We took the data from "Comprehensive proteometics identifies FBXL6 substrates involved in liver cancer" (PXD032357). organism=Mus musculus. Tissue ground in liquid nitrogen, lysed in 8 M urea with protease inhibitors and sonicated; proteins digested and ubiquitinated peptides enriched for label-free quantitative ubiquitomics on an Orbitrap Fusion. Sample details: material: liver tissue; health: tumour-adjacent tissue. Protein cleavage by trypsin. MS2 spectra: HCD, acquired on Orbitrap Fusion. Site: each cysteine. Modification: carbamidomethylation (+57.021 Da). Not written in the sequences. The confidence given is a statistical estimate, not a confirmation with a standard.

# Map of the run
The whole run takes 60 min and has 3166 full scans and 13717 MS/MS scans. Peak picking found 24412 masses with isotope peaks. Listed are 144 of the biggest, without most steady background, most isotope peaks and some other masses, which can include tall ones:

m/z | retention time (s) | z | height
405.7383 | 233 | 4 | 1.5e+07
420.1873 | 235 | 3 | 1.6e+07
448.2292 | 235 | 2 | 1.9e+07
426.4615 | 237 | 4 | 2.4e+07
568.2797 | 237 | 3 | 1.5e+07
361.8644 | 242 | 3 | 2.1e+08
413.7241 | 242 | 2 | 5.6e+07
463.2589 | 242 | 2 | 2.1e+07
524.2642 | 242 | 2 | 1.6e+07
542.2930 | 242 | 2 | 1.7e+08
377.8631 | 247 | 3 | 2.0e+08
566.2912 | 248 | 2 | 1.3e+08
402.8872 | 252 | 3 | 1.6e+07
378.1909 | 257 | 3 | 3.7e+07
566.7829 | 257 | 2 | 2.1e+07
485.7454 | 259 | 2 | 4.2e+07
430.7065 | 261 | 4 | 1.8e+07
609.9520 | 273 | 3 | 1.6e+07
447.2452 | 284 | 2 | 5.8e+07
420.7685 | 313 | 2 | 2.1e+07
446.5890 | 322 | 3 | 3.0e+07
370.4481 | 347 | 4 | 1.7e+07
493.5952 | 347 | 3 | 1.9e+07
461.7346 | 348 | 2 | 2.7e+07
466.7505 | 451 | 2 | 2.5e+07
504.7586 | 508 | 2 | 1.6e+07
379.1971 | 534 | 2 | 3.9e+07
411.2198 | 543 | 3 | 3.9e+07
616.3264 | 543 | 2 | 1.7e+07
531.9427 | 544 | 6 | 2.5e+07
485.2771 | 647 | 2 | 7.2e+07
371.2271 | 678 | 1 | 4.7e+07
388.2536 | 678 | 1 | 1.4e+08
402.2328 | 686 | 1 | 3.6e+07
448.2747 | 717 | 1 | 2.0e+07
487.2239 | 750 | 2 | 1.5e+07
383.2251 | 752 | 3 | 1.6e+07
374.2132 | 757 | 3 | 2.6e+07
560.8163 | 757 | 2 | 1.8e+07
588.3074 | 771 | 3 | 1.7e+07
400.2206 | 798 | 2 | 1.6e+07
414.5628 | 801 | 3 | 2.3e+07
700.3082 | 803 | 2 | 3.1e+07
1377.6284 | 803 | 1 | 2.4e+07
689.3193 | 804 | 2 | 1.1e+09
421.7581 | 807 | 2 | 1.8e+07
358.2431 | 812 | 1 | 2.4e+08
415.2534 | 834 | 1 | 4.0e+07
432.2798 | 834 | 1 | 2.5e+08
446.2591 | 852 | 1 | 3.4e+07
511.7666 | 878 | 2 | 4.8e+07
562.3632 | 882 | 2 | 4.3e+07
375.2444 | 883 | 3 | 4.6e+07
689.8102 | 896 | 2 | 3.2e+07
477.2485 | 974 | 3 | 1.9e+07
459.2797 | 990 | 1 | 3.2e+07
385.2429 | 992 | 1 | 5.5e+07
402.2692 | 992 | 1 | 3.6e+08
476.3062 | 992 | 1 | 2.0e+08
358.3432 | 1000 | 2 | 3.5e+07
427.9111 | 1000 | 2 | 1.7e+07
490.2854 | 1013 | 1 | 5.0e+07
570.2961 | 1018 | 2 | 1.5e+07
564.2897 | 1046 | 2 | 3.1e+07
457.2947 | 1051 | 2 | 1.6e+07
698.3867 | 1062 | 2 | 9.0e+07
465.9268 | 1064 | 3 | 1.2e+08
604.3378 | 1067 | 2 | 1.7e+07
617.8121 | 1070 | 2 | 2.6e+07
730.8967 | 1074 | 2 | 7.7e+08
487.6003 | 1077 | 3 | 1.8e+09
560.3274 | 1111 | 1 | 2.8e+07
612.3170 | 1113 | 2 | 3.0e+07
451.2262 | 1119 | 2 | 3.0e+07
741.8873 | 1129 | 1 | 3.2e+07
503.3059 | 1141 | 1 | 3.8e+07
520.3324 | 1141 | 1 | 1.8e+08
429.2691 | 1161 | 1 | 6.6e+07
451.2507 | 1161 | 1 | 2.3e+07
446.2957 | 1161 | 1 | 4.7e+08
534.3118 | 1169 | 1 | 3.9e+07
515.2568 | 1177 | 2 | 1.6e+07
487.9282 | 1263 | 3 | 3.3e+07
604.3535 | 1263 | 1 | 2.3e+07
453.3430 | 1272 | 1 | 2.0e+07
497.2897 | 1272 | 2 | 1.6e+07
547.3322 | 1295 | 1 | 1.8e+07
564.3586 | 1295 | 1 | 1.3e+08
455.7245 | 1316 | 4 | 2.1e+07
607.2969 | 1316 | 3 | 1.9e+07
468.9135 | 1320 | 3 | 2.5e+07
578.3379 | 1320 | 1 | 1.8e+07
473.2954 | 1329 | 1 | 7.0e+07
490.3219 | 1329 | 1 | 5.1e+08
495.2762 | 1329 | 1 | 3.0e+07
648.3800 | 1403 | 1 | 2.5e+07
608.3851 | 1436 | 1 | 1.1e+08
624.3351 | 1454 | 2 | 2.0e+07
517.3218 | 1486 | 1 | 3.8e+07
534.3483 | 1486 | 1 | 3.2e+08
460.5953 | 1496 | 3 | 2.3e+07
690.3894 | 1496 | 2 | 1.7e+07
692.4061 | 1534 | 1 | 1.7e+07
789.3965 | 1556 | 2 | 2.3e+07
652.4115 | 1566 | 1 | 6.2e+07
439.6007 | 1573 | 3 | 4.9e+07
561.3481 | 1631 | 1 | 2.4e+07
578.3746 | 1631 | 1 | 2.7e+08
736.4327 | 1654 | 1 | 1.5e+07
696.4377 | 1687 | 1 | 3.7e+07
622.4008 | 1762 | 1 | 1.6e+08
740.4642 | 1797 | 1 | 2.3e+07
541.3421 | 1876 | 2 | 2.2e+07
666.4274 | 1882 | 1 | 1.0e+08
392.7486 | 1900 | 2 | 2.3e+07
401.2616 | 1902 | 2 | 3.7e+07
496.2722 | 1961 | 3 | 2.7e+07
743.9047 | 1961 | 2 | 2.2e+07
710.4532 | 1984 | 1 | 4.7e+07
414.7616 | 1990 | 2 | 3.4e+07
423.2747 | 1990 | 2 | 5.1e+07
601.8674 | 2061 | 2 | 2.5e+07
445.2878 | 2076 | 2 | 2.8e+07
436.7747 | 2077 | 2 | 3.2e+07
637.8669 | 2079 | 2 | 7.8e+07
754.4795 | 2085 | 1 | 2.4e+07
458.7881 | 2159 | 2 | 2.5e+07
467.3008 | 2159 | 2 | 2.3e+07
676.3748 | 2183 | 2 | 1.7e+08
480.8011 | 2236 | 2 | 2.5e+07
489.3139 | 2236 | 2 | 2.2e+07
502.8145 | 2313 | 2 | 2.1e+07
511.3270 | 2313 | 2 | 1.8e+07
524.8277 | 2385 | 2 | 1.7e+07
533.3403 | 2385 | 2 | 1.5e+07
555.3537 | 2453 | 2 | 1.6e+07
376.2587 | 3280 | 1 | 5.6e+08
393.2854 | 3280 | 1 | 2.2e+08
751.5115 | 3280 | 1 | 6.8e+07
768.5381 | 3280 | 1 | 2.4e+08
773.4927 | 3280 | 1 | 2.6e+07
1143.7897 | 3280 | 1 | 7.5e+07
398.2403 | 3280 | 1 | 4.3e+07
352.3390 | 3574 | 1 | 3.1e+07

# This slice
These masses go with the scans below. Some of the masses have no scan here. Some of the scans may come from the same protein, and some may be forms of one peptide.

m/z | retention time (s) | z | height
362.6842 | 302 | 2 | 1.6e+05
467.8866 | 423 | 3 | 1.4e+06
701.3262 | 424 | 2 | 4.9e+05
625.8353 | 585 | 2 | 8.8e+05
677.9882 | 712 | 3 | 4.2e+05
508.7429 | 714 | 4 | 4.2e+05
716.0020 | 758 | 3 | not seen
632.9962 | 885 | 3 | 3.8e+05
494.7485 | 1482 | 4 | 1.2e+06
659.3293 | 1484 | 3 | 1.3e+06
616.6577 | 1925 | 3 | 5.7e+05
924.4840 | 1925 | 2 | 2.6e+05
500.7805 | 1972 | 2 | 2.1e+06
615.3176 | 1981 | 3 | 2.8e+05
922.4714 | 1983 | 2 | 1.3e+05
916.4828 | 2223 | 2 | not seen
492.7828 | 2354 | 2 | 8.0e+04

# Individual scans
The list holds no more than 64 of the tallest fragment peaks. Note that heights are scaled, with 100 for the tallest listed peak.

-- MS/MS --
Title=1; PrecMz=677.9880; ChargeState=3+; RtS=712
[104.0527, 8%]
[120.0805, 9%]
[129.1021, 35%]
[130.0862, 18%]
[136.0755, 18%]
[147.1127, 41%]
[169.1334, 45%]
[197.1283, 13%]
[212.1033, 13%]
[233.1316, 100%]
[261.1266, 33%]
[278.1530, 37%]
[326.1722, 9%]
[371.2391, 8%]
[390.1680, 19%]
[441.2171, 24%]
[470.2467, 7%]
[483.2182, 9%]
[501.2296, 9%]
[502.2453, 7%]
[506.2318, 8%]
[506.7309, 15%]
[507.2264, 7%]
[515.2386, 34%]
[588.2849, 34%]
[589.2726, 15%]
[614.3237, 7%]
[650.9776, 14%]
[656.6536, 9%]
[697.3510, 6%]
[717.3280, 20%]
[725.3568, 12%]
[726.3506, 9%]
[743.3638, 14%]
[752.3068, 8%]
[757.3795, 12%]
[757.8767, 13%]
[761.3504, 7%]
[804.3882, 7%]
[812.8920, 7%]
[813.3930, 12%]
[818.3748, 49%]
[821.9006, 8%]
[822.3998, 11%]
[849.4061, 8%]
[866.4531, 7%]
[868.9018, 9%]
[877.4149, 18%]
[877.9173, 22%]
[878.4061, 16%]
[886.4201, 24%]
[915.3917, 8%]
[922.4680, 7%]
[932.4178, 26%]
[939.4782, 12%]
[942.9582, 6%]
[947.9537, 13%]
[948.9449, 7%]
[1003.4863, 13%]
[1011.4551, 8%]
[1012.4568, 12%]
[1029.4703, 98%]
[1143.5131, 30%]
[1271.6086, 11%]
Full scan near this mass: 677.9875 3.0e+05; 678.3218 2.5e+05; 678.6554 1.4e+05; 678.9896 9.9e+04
Peptide call: M(ox)LEEK(gg)KNPNTEFYMK [secure, 98%]
Source protein: Cytochrome P450 2A4 (Cyp2a4, P15392) (or a close relative)
Ions assigned: [(104.05, "immonium M"), (120.08, "immonium F"), (129.10, "y1-H2O"), (130.09, "y1-NH3"), (136.08, "immonium Y"), (147.11, "y1"), (197.13, "b2-CH4SO"), (212.10, "internal NP"), (233.13, "a2"), (261.13, "b2"), (278.15, "y2"), (326.17, "b3-CH4SO"), (371.24, "internal K(gg)K"), (390.17, "b3"), (441.22, "y3"), (483.22, "internal EEK(gg)-H2O"), (501.23, "internal EEK(gg)"), (502.25, "b7^2+"), (506.23, "y8-H2O^2+"), (506.73, "y8-NH3^2+"), (515.24, "y8^2+"), (588.28, "y4"), (614.32, "internal EK(gg)KN"), (656.65, "precursor-CH4SO^3+"), (697.35, "b5-CH4SO"), (717.33, "y5"), (757.38, "y11^2+"), (757.88, "y11^2+ isotope"), (761.35, "b5"), (812.89, "y12-H2O^2+"), (813.39, "y12-H2O^2+ isotope"), (818.37, "y6"), (821.90, "y12^2+"), (822.40, "y12^2+ isotope"), (868.90, "b13-H2O^2+"), (877.41, "y13-H2O^2+"), (877.92, "y13-H2O^2+ isotope"), (886.42, "y13^2+"), (915.39, "y7-NH3"), (932.42, "y7"), (942.96, "y14^2+"), (1003.49, "b7"), (1011.46, "y8-H2O"), (1029.47, "y8"), (1143.51, "y9"), (1271.61, "y10")]

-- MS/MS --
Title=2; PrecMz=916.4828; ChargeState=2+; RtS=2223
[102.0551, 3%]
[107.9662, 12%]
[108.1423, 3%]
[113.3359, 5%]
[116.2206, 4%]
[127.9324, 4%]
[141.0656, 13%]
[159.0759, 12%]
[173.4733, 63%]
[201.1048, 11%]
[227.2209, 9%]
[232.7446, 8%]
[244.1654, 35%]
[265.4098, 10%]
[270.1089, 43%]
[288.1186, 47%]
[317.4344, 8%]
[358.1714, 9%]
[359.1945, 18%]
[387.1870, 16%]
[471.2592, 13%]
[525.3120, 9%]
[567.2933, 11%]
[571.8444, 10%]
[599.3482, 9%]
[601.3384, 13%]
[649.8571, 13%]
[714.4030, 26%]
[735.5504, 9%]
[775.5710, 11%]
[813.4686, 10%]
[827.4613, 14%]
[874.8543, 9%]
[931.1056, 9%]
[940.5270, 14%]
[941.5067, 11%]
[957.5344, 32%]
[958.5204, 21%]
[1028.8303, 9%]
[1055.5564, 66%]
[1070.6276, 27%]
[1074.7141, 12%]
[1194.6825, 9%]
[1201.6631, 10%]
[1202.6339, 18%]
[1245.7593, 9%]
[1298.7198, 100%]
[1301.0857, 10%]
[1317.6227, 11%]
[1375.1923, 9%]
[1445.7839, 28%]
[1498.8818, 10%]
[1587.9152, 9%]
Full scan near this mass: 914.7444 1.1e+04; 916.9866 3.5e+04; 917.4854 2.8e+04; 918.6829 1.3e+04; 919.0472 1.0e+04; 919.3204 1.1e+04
Peptide call: GTEVFPMLGSVLK(gg)DPK [secure, 99%]
Source protein: Cytochrome P450 2A4 (Cyp2a4, P15392) (or a close relative)
Ions assigned: [(102.06, "immonium E"), (141.07, "b2-H2O"), (159.08, "b2"), (244.17, "y2"), (270.11, "b3-H2O"), (288.12, "b3"), (358.17, "internal K(gg)D"), (359.19, "y3"), (387.19, "b4"), (471.26, "internal LK(gg)D"), (601.34, "y4"), (649.86, "y11^2+"), (714.40, "y5"), (813.47, "y6"), (940.53, "y8-NH3"), (957.53, "y8"), (1070.63, "y9"), (1201.66, "y10"), (1298.72, "y11"), (1445.78, "y12")]

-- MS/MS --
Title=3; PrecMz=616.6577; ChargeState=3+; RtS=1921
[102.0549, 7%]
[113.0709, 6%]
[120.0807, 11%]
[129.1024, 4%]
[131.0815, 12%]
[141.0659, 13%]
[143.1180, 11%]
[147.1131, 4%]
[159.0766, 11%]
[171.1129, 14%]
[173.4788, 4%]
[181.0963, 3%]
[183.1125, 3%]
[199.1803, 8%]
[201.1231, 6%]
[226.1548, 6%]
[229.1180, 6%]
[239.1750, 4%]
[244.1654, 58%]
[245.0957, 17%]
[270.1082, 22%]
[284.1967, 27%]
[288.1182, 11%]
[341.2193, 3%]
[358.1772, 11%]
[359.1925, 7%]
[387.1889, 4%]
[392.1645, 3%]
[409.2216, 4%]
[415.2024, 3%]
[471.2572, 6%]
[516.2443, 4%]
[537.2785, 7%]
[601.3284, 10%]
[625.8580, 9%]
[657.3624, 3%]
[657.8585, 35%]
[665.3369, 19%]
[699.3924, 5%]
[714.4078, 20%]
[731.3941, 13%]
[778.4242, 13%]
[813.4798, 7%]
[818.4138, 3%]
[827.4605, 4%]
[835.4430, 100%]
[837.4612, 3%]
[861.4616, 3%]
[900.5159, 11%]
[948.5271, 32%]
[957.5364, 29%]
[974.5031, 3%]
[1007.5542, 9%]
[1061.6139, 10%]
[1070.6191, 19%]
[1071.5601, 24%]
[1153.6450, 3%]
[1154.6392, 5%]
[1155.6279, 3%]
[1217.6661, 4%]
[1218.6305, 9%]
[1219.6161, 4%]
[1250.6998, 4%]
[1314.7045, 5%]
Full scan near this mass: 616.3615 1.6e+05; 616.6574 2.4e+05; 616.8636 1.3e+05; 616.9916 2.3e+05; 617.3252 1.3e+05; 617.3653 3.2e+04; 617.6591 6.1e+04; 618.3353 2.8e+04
Relative to scan 2, the neutral mass is about 16.00 Da heavier. Shared peaks include scan 2's b4, y2, y3, y4, y5, y6, y8 and y9. Moved by the same mass, divided by the ion's charge: scan 2's y10 to 1217.67, y11 to 1314.70, y11^2+ to 657.86.
Peptide call: GTEVFPM(ox)LGSVLK(gg)DPK [secure, 99%]
Source protein: Cytochrome P450 2A4 (Cyp2a4, P15392) (or a close relative)
Ions assigned: [(102.05, "immonium E"), (120.08, "immonium F"), (129.10, "y1-H2O"), (131.08, "a2"), (141.07, "b2-H2O"), (143.12, "internal LG-CO"), (147.11, "y1"), (159.08, "b2"), (171.11, "internal LG"), (201.12, "internal EV-CO"), (226.15, "y2-H2O"), (229.12, "internal EV"), (244.17, "y2"), (245.10, "internal PM(ox)"), (270.11, "b3-H2O"), (288.12, "b3"), (358.18, "internal PM(ox)L"), (359.19, "y3"), (387.19, "b4"), (392.16, "internal FPM(ox)"), (415.20, "internal PM(ox)LG"), (471.26, "internal LK(gg)D"), (516.24, "b5-H2O"), (601.33, "y4"), (625.86, "y11-CH4SO^2+"), (657.86, "y11^2+"), (699.39, "y12-CH4SO^2+"), (714.41, "y5"), (731.39, "y12^2+"), (813.48, "y6"), (900.52, "y7"), (957.54, "y8"), (1070.62, "y9"), (1217.67, "y10"), (1314.70, "y11")]

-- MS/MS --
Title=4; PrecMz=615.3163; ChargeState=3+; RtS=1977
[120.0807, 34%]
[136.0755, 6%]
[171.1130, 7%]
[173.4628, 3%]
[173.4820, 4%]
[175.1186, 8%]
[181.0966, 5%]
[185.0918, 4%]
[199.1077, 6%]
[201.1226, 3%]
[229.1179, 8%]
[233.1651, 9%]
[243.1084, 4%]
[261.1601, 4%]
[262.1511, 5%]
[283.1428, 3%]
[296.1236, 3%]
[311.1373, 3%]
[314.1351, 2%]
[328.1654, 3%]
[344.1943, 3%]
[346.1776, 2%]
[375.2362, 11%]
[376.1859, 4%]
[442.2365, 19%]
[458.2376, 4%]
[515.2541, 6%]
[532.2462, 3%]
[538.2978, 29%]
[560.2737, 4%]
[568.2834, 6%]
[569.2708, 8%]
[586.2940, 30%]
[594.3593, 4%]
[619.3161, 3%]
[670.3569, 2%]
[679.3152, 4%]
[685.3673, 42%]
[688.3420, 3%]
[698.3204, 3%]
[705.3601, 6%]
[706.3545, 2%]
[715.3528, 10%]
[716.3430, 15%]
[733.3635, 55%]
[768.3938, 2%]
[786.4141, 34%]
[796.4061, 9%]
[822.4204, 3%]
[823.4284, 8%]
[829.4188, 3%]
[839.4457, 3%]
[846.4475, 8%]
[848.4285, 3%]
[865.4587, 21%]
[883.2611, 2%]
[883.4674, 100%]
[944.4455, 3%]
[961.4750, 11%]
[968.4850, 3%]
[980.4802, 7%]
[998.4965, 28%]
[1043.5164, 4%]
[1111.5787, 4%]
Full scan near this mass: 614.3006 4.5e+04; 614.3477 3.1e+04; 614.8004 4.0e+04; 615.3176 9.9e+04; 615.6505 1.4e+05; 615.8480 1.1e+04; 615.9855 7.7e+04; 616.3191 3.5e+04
Peptide call: K(gg)TNGAFIDPTFYLSR [secure, 99%]
Source protein: Cytochrome P450 2A4 (Cyp2a4, P15392) (or a close relative)
Ions assigned: [(120.08, "immonium F"), (136.08, "immonium Y"), (171.11, "internal PT-CO"), (175.12, "y1"), (181.10, "internal PT-H2O"), (199.11, "internal PT"), (201.12, "internal LS"), (229.12, "internal ID"), (233.17, "internal FI-CO"), (243.11, "internal NGA"), (261.16, "internal FI"), (262.15, "y2"), (283.14, "internal FY-CO"), (296.12, "internal DPT-H2O"), (311.14, "internal FY"), (314.14, "internal DPT"), (328.17, "internal PTF-H2O"), (344.19, "b2"), (346.18, "internal PTF"), (375.24, "y3"), (376.19, "internal FID"), (442.24, "y7^2+"), (458.24, "b3"), (515.25, "b4"), (538.30, "y4"), (568.28, "b5-H2O"), (569.27, "b5-NH3"), (586.29, "b5"), (685.37, "y5"), (715.35, "b6-H2O"), (716.34, "b6-NH3"), (733.36, "b6"), (786.41, "y6"), (829.42, "b7-NH3"), (846.45, "b7"), (865.46, "y7-H2O"), (883.47, "y7"), (944.45, "b8-NH3"), (961.48, "b8"), (980.48, "y8-H2O"), (998.50, "y8"), (1111.58, "y9")]

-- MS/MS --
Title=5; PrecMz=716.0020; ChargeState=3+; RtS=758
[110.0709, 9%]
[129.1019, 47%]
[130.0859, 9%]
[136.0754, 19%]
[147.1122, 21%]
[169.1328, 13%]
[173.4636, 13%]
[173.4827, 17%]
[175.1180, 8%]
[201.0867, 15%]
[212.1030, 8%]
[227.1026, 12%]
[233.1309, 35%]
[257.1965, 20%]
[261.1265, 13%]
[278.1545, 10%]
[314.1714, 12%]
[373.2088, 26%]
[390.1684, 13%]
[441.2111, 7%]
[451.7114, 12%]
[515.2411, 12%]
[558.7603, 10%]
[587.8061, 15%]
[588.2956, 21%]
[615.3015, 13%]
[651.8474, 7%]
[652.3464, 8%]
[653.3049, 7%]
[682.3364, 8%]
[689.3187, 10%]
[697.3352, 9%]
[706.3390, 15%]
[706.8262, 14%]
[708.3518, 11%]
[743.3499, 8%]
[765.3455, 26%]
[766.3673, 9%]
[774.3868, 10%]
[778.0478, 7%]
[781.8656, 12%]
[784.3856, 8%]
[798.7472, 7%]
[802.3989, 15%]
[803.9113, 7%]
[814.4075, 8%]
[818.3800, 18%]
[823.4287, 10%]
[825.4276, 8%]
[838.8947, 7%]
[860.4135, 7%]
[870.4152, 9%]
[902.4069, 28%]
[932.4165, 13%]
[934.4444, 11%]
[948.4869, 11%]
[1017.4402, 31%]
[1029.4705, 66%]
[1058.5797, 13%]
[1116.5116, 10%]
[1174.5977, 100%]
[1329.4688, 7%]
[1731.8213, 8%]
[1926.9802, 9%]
Against scan 1, the neutral mass is about 114.04 Da heavier. Recurring here: scan 1's y1, y2, y3, y4, y6, y7, y8 and y8^2+. Moved by the same mass, divided by the ion's charge: that scan's y11^2+ to 814.41.
Peptide call: M(ox)LEEK(gg)K(gg)NPNTEFYMK [probable, 90%]
Source protein: Cytochrome P450 2A4 (Cyp2a4, P15392) (or a close relative)
Ions assigned: [(129.10, "y1-H2O"), (130.09, "y1-NH3"), (136.08, "immonium Y"), (147.11, "y1"), (233.13, "a2"), (261.13, "b2"), (278.15, "y2"), (390.17, "b3"), (441.21, "y3"), (515.24, "y8^2+"), (588.30, "y4"), (706.34, "b10-H2O^2+"), (706.83, "b10-NH3^2+"), (743.35, "b5-H2O"), (814.41, "y11^2+"), (818.38, "y6"), (870.42, "y12-NH3^2+"), (932.42, "y7"), (934.44, "y13-H2O^2+"), (1029.47, "y8")]

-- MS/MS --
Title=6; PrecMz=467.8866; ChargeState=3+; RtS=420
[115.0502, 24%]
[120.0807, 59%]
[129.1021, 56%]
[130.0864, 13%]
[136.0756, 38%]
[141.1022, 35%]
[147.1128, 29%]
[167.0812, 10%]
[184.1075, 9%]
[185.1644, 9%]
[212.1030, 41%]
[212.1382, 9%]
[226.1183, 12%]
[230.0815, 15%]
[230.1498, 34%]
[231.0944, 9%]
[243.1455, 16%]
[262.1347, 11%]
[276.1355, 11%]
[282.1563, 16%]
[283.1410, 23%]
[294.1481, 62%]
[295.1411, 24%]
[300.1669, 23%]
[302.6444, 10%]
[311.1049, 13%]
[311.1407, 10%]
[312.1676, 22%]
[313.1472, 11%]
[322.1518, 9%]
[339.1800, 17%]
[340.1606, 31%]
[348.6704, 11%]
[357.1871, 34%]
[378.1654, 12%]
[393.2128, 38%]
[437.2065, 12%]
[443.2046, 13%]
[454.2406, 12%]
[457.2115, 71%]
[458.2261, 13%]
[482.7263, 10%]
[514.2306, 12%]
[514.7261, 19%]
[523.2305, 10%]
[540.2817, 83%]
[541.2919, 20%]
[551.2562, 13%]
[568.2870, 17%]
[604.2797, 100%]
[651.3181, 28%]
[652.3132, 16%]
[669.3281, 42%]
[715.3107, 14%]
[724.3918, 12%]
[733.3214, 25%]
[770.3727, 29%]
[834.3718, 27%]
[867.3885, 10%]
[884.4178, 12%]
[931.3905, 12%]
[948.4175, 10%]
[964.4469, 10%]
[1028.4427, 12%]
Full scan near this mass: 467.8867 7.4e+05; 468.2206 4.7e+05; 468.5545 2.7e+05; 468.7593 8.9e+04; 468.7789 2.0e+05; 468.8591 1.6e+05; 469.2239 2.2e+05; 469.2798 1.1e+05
Peptide call: K(gg)NPNTEFYM(ox)K [secure, 99%]
Source protein: Cytochrome P450 2A4 (Cyp2a4, P15392) (or a close relative)
Ions assigned: [(120.08, "immonium F"), (129.10, "y1-H2O"), (130.09, "y1-NH3"), (136.08, "immonium Y"), (147.11, "y1"), (184.11, "internal NP-CO"), (212.10, "internal NP"), (230.15, "y2-CH4SO"), (276.14, "b4-NH3^2+"), (294.15, "y2"), (302.64, "y4^2+"), (311.10, "internal YM(ox)"), (311.14, "internal FY"), (339.18, "b2-H2O"), (340.16, "b2-NH3"), (357.19, "b2"), (378.17, "internal TEF"), (393.21, "y3-CH4SO"), (454.24, "b3"), (457.21, "y3"), (514.23, "y8-H2O^2+"), (514.73, "y8-NH3^2+"), (523.23, "y8^2+"), (540.28, "y4-CH4SO"), (551.26, "b4-NH3"), (568.29, "b4"), (604.28, "y4"), (651.32, "b5-H2O"), (652.31, "b5-NH3"), (669.33, "b5"), (715.31, "y5-H2O"), (733.32, "y5"), (770.37, "y6-CH4SO"), (834.37, "y6"), (884.42, "y7-CH4SO"), (931.39, "y7-NH3"), (948.42, "y7"), (1028.44, "y8-NH3")]

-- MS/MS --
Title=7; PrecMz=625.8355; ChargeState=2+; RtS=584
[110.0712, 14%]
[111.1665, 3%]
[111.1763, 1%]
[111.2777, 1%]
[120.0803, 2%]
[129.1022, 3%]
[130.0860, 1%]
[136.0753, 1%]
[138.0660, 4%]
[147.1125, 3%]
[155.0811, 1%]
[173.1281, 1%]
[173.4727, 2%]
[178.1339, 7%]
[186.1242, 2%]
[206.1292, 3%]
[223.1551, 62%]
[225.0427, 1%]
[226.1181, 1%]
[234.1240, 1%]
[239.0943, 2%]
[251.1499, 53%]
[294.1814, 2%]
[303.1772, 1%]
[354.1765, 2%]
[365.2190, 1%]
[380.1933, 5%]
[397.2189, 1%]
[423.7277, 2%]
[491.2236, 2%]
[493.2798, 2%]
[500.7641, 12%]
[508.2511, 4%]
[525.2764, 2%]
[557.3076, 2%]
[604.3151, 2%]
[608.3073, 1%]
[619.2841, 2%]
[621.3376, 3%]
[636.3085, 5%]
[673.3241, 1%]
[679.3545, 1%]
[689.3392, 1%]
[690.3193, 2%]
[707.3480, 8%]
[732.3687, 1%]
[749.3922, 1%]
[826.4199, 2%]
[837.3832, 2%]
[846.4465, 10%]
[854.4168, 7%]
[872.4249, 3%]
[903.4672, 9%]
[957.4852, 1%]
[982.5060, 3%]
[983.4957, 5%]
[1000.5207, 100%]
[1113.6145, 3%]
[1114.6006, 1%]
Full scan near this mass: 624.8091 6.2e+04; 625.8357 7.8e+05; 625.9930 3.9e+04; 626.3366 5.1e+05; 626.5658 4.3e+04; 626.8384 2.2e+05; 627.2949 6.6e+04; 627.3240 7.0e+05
Peptide call: HLPGPQQQAFK [secure, 99%]
Source protein: Cytochrome P450 2A4 (Cyp2a4, P15392) (or a close relative)
Ions assigned: [(110.07, "immonium H"), (120.08, "immonium F"), (129.10, "y1-H2O"), (130.09, "y1-NH3"), (147.11, "y1"), (155.08, "internal PG"), (223.16, "a2"), (226.12, "internal PQ"), (251.15, "b2"), (294.18, "y2"), (354.18, "internal PQQ"), (365.22, "y3"), (380.19, "internal PGPQ"), (423.73, "y7^2+"), (493.28, "y4"), (500.76, "y9^2+"), (508.25, "internal PGPQQ"), (557.31, "y10^2+"), (604.32, "y5-NH3"), (621.34, "y5"), (636.31, "internal PGPQQQ"), (732.37, "y6-NH3"), (749.39, "y6"), (846.45, "y7"), (903.47, "y8"), (957.49, "b9"), (983.50, "y9-NH3"), (1000.52, "y9"), (1113.61, "y10")]

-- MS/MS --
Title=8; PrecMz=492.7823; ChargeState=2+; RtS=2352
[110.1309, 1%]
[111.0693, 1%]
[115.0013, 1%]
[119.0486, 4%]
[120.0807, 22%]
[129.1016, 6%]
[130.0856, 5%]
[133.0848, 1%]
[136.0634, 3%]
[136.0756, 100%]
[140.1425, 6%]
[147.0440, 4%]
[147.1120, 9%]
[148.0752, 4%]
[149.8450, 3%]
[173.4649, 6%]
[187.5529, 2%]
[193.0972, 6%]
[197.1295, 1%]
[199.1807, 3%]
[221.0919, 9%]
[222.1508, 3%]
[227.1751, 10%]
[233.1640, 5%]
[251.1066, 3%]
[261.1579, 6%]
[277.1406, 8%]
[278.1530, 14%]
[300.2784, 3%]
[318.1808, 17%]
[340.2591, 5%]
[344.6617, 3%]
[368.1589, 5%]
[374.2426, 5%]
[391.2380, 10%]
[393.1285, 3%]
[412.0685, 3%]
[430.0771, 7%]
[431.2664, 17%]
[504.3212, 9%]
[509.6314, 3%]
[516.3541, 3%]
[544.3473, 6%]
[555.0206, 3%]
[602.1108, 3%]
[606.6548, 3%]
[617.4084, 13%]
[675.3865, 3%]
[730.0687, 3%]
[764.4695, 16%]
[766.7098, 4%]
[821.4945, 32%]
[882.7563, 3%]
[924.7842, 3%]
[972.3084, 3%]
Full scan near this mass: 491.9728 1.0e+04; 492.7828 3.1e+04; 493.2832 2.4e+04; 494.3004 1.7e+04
Peptide call: YGFLLLMK [secure, 98%]
Source protein: Cytochrome P450 2A4 (Cyp2a4, P15392) (or a close relative)
Ions assigned: [(120.08, "immonium F"), (129.10, "y1-H2O"), (130.09, "y1-NH3"), (136.08, "immonium Y"), (147.11, "y1"), (193.10, "a2"), (199.18, "internal LL-CO"), (221.09, "b2"), (227.18, "internal LL"), (233.16, "internal FL-CO"), (261.16, "internal FL"), (278.15, "y2"), (318.18, "internal GFL"), (340.26, "internal LLL"), (368.16, "b3"), (374.24, "internal FLL"), (391.24, "y3"), (431.27, "internal GFLL"), (504.32, "y4"), (617.41, "y5"), (764.47, "y6"), (821.49, "y7")]

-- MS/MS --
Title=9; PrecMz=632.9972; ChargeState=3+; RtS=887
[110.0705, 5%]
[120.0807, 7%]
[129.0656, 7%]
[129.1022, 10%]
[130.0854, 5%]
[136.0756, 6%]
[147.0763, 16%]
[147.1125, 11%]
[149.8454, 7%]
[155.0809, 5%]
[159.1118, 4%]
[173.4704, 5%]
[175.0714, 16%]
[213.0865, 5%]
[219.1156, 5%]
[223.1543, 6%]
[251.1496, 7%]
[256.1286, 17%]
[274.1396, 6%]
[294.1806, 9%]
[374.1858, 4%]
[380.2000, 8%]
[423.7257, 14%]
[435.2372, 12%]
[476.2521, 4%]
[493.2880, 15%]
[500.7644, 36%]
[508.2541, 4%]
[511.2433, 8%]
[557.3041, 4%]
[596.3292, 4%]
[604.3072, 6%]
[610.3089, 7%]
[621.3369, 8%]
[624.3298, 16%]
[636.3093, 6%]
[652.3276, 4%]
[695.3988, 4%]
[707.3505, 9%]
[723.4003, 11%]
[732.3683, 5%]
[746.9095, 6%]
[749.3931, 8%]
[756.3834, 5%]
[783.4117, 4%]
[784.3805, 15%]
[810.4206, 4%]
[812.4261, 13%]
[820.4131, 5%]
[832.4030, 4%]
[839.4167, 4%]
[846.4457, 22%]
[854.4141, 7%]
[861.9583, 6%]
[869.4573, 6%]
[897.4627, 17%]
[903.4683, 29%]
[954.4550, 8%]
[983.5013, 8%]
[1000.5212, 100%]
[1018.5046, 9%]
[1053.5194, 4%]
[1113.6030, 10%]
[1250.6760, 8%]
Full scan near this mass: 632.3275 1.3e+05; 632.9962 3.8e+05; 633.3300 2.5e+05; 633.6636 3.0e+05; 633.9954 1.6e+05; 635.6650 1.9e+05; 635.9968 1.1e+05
Relative to scan 7, this peptide measures about 646.31 Da heavier. Shared peaks include scan 7's y6, y7, y7^2+, y8, y9, y9^2+, y10 and y10^2+. Moved by the same mass: scan 7's b2 to 897.46 (b7 here).
Peptide call: SSVMK(gg)HLPGPQQQAFK [secure, 99%]
Source protein: Cytochrome P450 2A4 (Cyp2a4, P15392) (or a close relative)
Ions assigned: [(110.07, "immonium H"), (120.08, "immonium F"), (129.10, "y1-H2O"), (130.09, "y1-NH3"), (147.08, "a2"), (147.11, "y1"), (155.08, "internal PG"), (175.07, "b2"), (223.15, "internal HL-CO"), (251.15, "internal HL"), (256.13, "b3-H2O"), (274.14, "b3"), (294.18, "y2"), (374.19, "internal MK(gg)"), (423.73, "y7^2+"), (476.25, "y4-NH3"), (493.29, "internal K(gg)HL"), (500.76, "y9^2+"), (508.25, "internal PGPQQ"), (511.24, "internal MK(gg)H"), (557.30, "y10^2+"), (604.31, "y5-NH3"), (610.31, "internal VMK(gg)H"), (621.34, "y5"), (624.33, "internal MK(gg)HL"), (636.31, "internal PGPQQQ"), (732.37, "y6-NH3"), (746.91, "y12^2+"), (749.39, "y6"), (756.38, "a6"), (784.38, "b6"), (812.43, "y13^2+"), (846.45, "y7"), (861.96, "y14^2+"), (897.46, "b7"), (903.47, "y8"), (983.50, "y9-NH3"), (1000.52, "y9"), (1113.60, "y10"), (1250.68, "y11")]

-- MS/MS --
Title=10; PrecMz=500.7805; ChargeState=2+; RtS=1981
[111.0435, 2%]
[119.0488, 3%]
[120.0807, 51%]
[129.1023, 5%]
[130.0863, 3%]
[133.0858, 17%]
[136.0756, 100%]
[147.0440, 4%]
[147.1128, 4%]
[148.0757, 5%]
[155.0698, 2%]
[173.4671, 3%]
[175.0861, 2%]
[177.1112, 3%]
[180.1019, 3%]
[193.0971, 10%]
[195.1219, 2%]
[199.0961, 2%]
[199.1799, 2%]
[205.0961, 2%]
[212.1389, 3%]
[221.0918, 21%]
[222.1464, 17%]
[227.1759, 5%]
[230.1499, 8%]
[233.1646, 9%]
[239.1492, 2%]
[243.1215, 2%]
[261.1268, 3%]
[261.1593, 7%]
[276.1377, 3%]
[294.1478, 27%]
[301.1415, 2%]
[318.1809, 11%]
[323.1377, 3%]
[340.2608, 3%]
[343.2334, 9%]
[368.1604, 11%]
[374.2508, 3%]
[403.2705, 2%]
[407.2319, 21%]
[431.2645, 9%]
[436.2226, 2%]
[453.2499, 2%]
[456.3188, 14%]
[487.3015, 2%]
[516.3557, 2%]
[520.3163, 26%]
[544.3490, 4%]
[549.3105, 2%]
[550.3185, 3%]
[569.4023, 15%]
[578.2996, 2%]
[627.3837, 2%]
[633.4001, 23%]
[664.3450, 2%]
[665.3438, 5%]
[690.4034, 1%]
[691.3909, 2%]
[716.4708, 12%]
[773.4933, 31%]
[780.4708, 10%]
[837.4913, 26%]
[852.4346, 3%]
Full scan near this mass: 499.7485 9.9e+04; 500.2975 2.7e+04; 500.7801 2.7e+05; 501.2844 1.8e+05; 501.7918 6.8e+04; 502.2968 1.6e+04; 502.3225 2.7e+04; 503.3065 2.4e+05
Against scan 8, this peptide measures about 16.00 Da heavier. The peaks in common include that scan's b2, b3 and y1. Moved by the same mass: scan 8's y2 to 294.15, y3 to 407.23, y4 to 520.32, y5 to 633.40, y6 to 780.47.
Peptide call: YGFLLLM(ox)K [secure, 99%]
Source protein: Cytochrome P450 2A4 (Cyp2a4, P15392) (or a close relative)
Ions assigned: [(120.08, "immonium F"), (129.10, "y1-H2O"), (130.09, "y1-NH3"), (136.08, "immonium Y"), (147.11, "y1"), (193.10, "a2"), (199.18, "internal LL-CO"), (205.10, "internal GF"), (221.09, "b2"), (227.18, "internal LL"), (230.15, "y2-CH4SO"), (233.16, "internal FL-CO"), (261.13, "internal LM(ox)"), (261.16, "internal FL"), (276.14, "y2-H2O"), (294.15, "y2"), (318.18, "internal GFL"), (340.26, "internal LLL"), (343.23, "y3-CH4SO"), (368.16, "b3"), (407.23, "y3"), (431.26, "internal GFLL"), (456.32, "y4-CH4SO"), (520.32, "y4"), (569.40, "y5-CH4SO"), (633.40, "y5"), (716.47, "y6-CH4SO"), (773.49, "y7-CH4SO"), (780.47, "y6"), (837.49, "y7")]

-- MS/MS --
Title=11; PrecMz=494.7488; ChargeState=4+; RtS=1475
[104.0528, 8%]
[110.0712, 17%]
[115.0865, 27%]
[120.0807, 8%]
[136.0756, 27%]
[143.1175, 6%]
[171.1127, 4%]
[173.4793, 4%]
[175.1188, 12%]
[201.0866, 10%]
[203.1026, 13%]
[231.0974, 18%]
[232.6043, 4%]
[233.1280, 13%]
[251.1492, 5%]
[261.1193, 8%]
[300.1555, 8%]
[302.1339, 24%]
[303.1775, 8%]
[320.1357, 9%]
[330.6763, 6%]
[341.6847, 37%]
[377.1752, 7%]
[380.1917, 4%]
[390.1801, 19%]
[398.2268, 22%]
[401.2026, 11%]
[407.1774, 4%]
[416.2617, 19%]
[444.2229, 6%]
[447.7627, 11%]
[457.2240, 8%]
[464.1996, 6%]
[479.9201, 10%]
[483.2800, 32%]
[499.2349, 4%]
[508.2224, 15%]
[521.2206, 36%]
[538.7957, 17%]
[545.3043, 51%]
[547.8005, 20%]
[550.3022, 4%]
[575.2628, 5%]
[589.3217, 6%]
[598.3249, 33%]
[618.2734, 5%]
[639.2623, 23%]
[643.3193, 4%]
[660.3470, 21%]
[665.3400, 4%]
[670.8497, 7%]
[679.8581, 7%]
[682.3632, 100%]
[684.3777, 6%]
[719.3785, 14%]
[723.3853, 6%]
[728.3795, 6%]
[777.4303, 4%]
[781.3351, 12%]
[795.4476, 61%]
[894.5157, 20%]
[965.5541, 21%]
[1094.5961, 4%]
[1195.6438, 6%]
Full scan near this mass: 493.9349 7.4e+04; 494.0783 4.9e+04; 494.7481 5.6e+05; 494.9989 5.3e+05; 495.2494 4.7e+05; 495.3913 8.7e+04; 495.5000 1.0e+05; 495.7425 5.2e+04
Peptide call: M(ox)K(gg)MPYTEAVIHEIQR [secure, 98%]
Source protein: Cytochrome P450 2A4 (Cyp2a4, P15392) (or a close relative)
Ions assigned: [(104.05, "immonium M"), (110.07, "immonium H"), (136.08, "immonium Y"), (143.12, "internal AV-CO"), (171.11, "internal AV"), (175.12, "y1"), (201.09, "internal EA"), (203.10, "internal TE-CO"), (231.10, "internal TE"), (251.15, "internal IH"), (300.16, "internal EAV"), (302.13, "internal TEA"), (303.18, "y2"), (341.68, "y5^2+"), (380.19, "internal IHE"), (390.18, "b2"), (398.23, "y6^2+"), (401.20, "internal TEAV"), (416.26, "y3"), (447.76, "y7^2+"), (457.22, "b3-CH4SO"), (483.28, "y8^2+"), (521.22, "b3"), (538.80, "y9-H2O^2+"), (545.30, "y4"), (547.80, "y9^2+"), (589.32, "y10-H2O^2+"), (598.32, "y10^2+"), (618.27, "b4"), (665.34, "y5-NH3"), (670.85, "y11-H2O^2+"), (679.86, "y11^2+"), (682.36, "y5"), (719.38, "y12-H2O^2+"), (728.38, "y12^2+"), (777.43, "y6-H2O"), (781.34, "b5"), (795.45, "y6"), (894.52, "y7"), (965.55, "y8"), (1094.60, "y9"), (1195.64, "y10")]

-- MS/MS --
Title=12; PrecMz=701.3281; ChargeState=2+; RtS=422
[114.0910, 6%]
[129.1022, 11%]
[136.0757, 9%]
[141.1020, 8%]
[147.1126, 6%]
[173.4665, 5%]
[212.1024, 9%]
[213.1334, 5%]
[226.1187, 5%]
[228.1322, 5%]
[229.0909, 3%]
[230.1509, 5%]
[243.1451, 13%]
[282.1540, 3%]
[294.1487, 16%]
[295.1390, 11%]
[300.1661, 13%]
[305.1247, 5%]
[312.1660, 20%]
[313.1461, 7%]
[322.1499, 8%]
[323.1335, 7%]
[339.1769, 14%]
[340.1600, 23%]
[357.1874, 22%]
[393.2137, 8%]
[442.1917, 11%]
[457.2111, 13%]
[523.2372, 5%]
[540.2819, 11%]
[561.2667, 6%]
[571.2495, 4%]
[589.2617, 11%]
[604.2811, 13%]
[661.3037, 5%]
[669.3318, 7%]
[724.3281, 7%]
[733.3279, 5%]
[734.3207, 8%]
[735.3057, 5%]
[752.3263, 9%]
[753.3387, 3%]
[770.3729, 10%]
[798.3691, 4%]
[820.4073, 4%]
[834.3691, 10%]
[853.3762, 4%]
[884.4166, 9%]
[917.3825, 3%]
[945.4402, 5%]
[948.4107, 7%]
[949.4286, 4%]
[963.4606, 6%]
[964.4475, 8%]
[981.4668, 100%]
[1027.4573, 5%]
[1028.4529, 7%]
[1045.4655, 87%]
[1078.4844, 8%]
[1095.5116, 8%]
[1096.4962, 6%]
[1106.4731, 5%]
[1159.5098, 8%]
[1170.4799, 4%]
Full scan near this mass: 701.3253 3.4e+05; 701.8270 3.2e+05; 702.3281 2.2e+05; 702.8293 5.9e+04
The same neutral mass as scan 6, at another charge and at about the same time. Shared peaks include that scan's y1, y2, y3, y4, y5, y6, y7 and y8^2+.
Peptide call: K(gg)NPNTEFYM(ox)K [secure, 99%]
Source protein: Cytochrome P450 2A4 (Cyp2a4, P15392) (or a close relative)
Ions assigned: [(129.10, "y1-H2O"), (136.08, "immonium Y"), (147.11, "y1"), (230.15, "y2-CH4SO"), (294.15, "y2"), (339.18, "b2-H2O"), (340.16, "b2-NH3"), (357.19, "b2"), (393.21, "y3-CH4SO"), (442.19, "internal PNTE"), (457.21, "y3"), (523.24, "y8^2+"), (540.28, "y4-CH4SO"), (571.25, "y9-H2O^2+"), (589.26, "internal PNTEF"), (604.28, "y4"), (669.33, "b5"), (733.33, "y5"), (752.33, "internal PNTEFY"), (770.37, "y6-CH4SO"), (798.37, "b6"), (834.37, "y6"), (884.42, "y7-CH4SO"), (945.44, "b7"), (948.41, "y7"), (981.47, "y8-CH4SO"), (1027.46, "y8-H2O"), (1045.47, "y8"), (1095.51, "y9-CH4SO"), (1159.51, "y9")]

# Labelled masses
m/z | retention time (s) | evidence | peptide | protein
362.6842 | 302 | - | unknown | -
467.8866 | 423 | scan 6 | K(gg)NPNTEFYM(ox)K | Cyp2a4 (or a close relative)
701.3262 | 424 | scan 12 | K(gg)NPNTEFYM(ox)K | Cyp2a4 (or a close relative)
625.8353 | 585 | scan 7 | HLPGPQQQAFK | Cyp2a4 (or a close relative)
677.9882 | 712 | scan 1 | M(ox)LEEK(gg)KNPNTEFYMK | Cyp2a4 (or a close relative)
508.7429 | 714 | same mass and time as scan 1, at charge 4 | M(ox)LEEK(gg)KNPNTEFYMK | Cyp2a4 (or a close relative)
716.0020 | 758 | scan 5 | M(ox)LEEK(gg)K(gg)NPNTEFYMK | Cyp2a4 (or a close relative)
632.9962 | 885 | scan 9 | SSVMK(gg)HLPGPQQQAFK | Cyp2a4 (or a close relative)
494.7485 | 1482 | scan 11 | M(ox)K(gg)MPYTEAVIHEIQR | Cyp2a4 (or a close relative)
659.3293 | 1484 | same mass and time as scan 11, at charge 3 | M(ox)K(gg)MPYTEAVIHEIQR | Cyp2a4 (or a close relative)
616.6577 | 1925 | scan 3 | GTEVFPM(ox)LGSVLK(gg)DPK | Cyp2a4 (or a close relative)
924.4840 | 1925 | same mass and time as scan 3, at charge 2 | GTEVFPM(ox)LGSVLK(gg)DPK | Cyp2a4 (or a close relative)
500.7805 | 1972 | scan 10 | YGFLLLM(ox)K | Cyp2a4 (or a close relative)
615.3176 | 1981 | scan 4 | K(gg)TNGAFIDPTFYLSR | Cyp2a4 (or a close relative)
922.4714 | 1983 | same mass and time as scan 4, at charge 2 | K(gg)TNGAFIDPTFYLSR | Cyp2a4 (or a close relative)
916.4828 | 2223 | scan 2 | GTEVFPMLGSVLK(gg)DPK | Cyp2a4 (or a close relative)
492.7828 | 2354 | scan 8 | YGFLLLMK | Cyp2a4 (or a close relative)

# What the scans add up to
- Scans 1, 2, 3, 4, 5, 6, 7, 8, 9, 10, 11 and 12: 8 peptides of Cytochrome P450 2A4 (Cyp2a4, P15392). These scans cover residues 162-176, 224-239, 275-289, 312-319, 347-361 and 388-403 of its 494 residues. Each could also come from a close relative.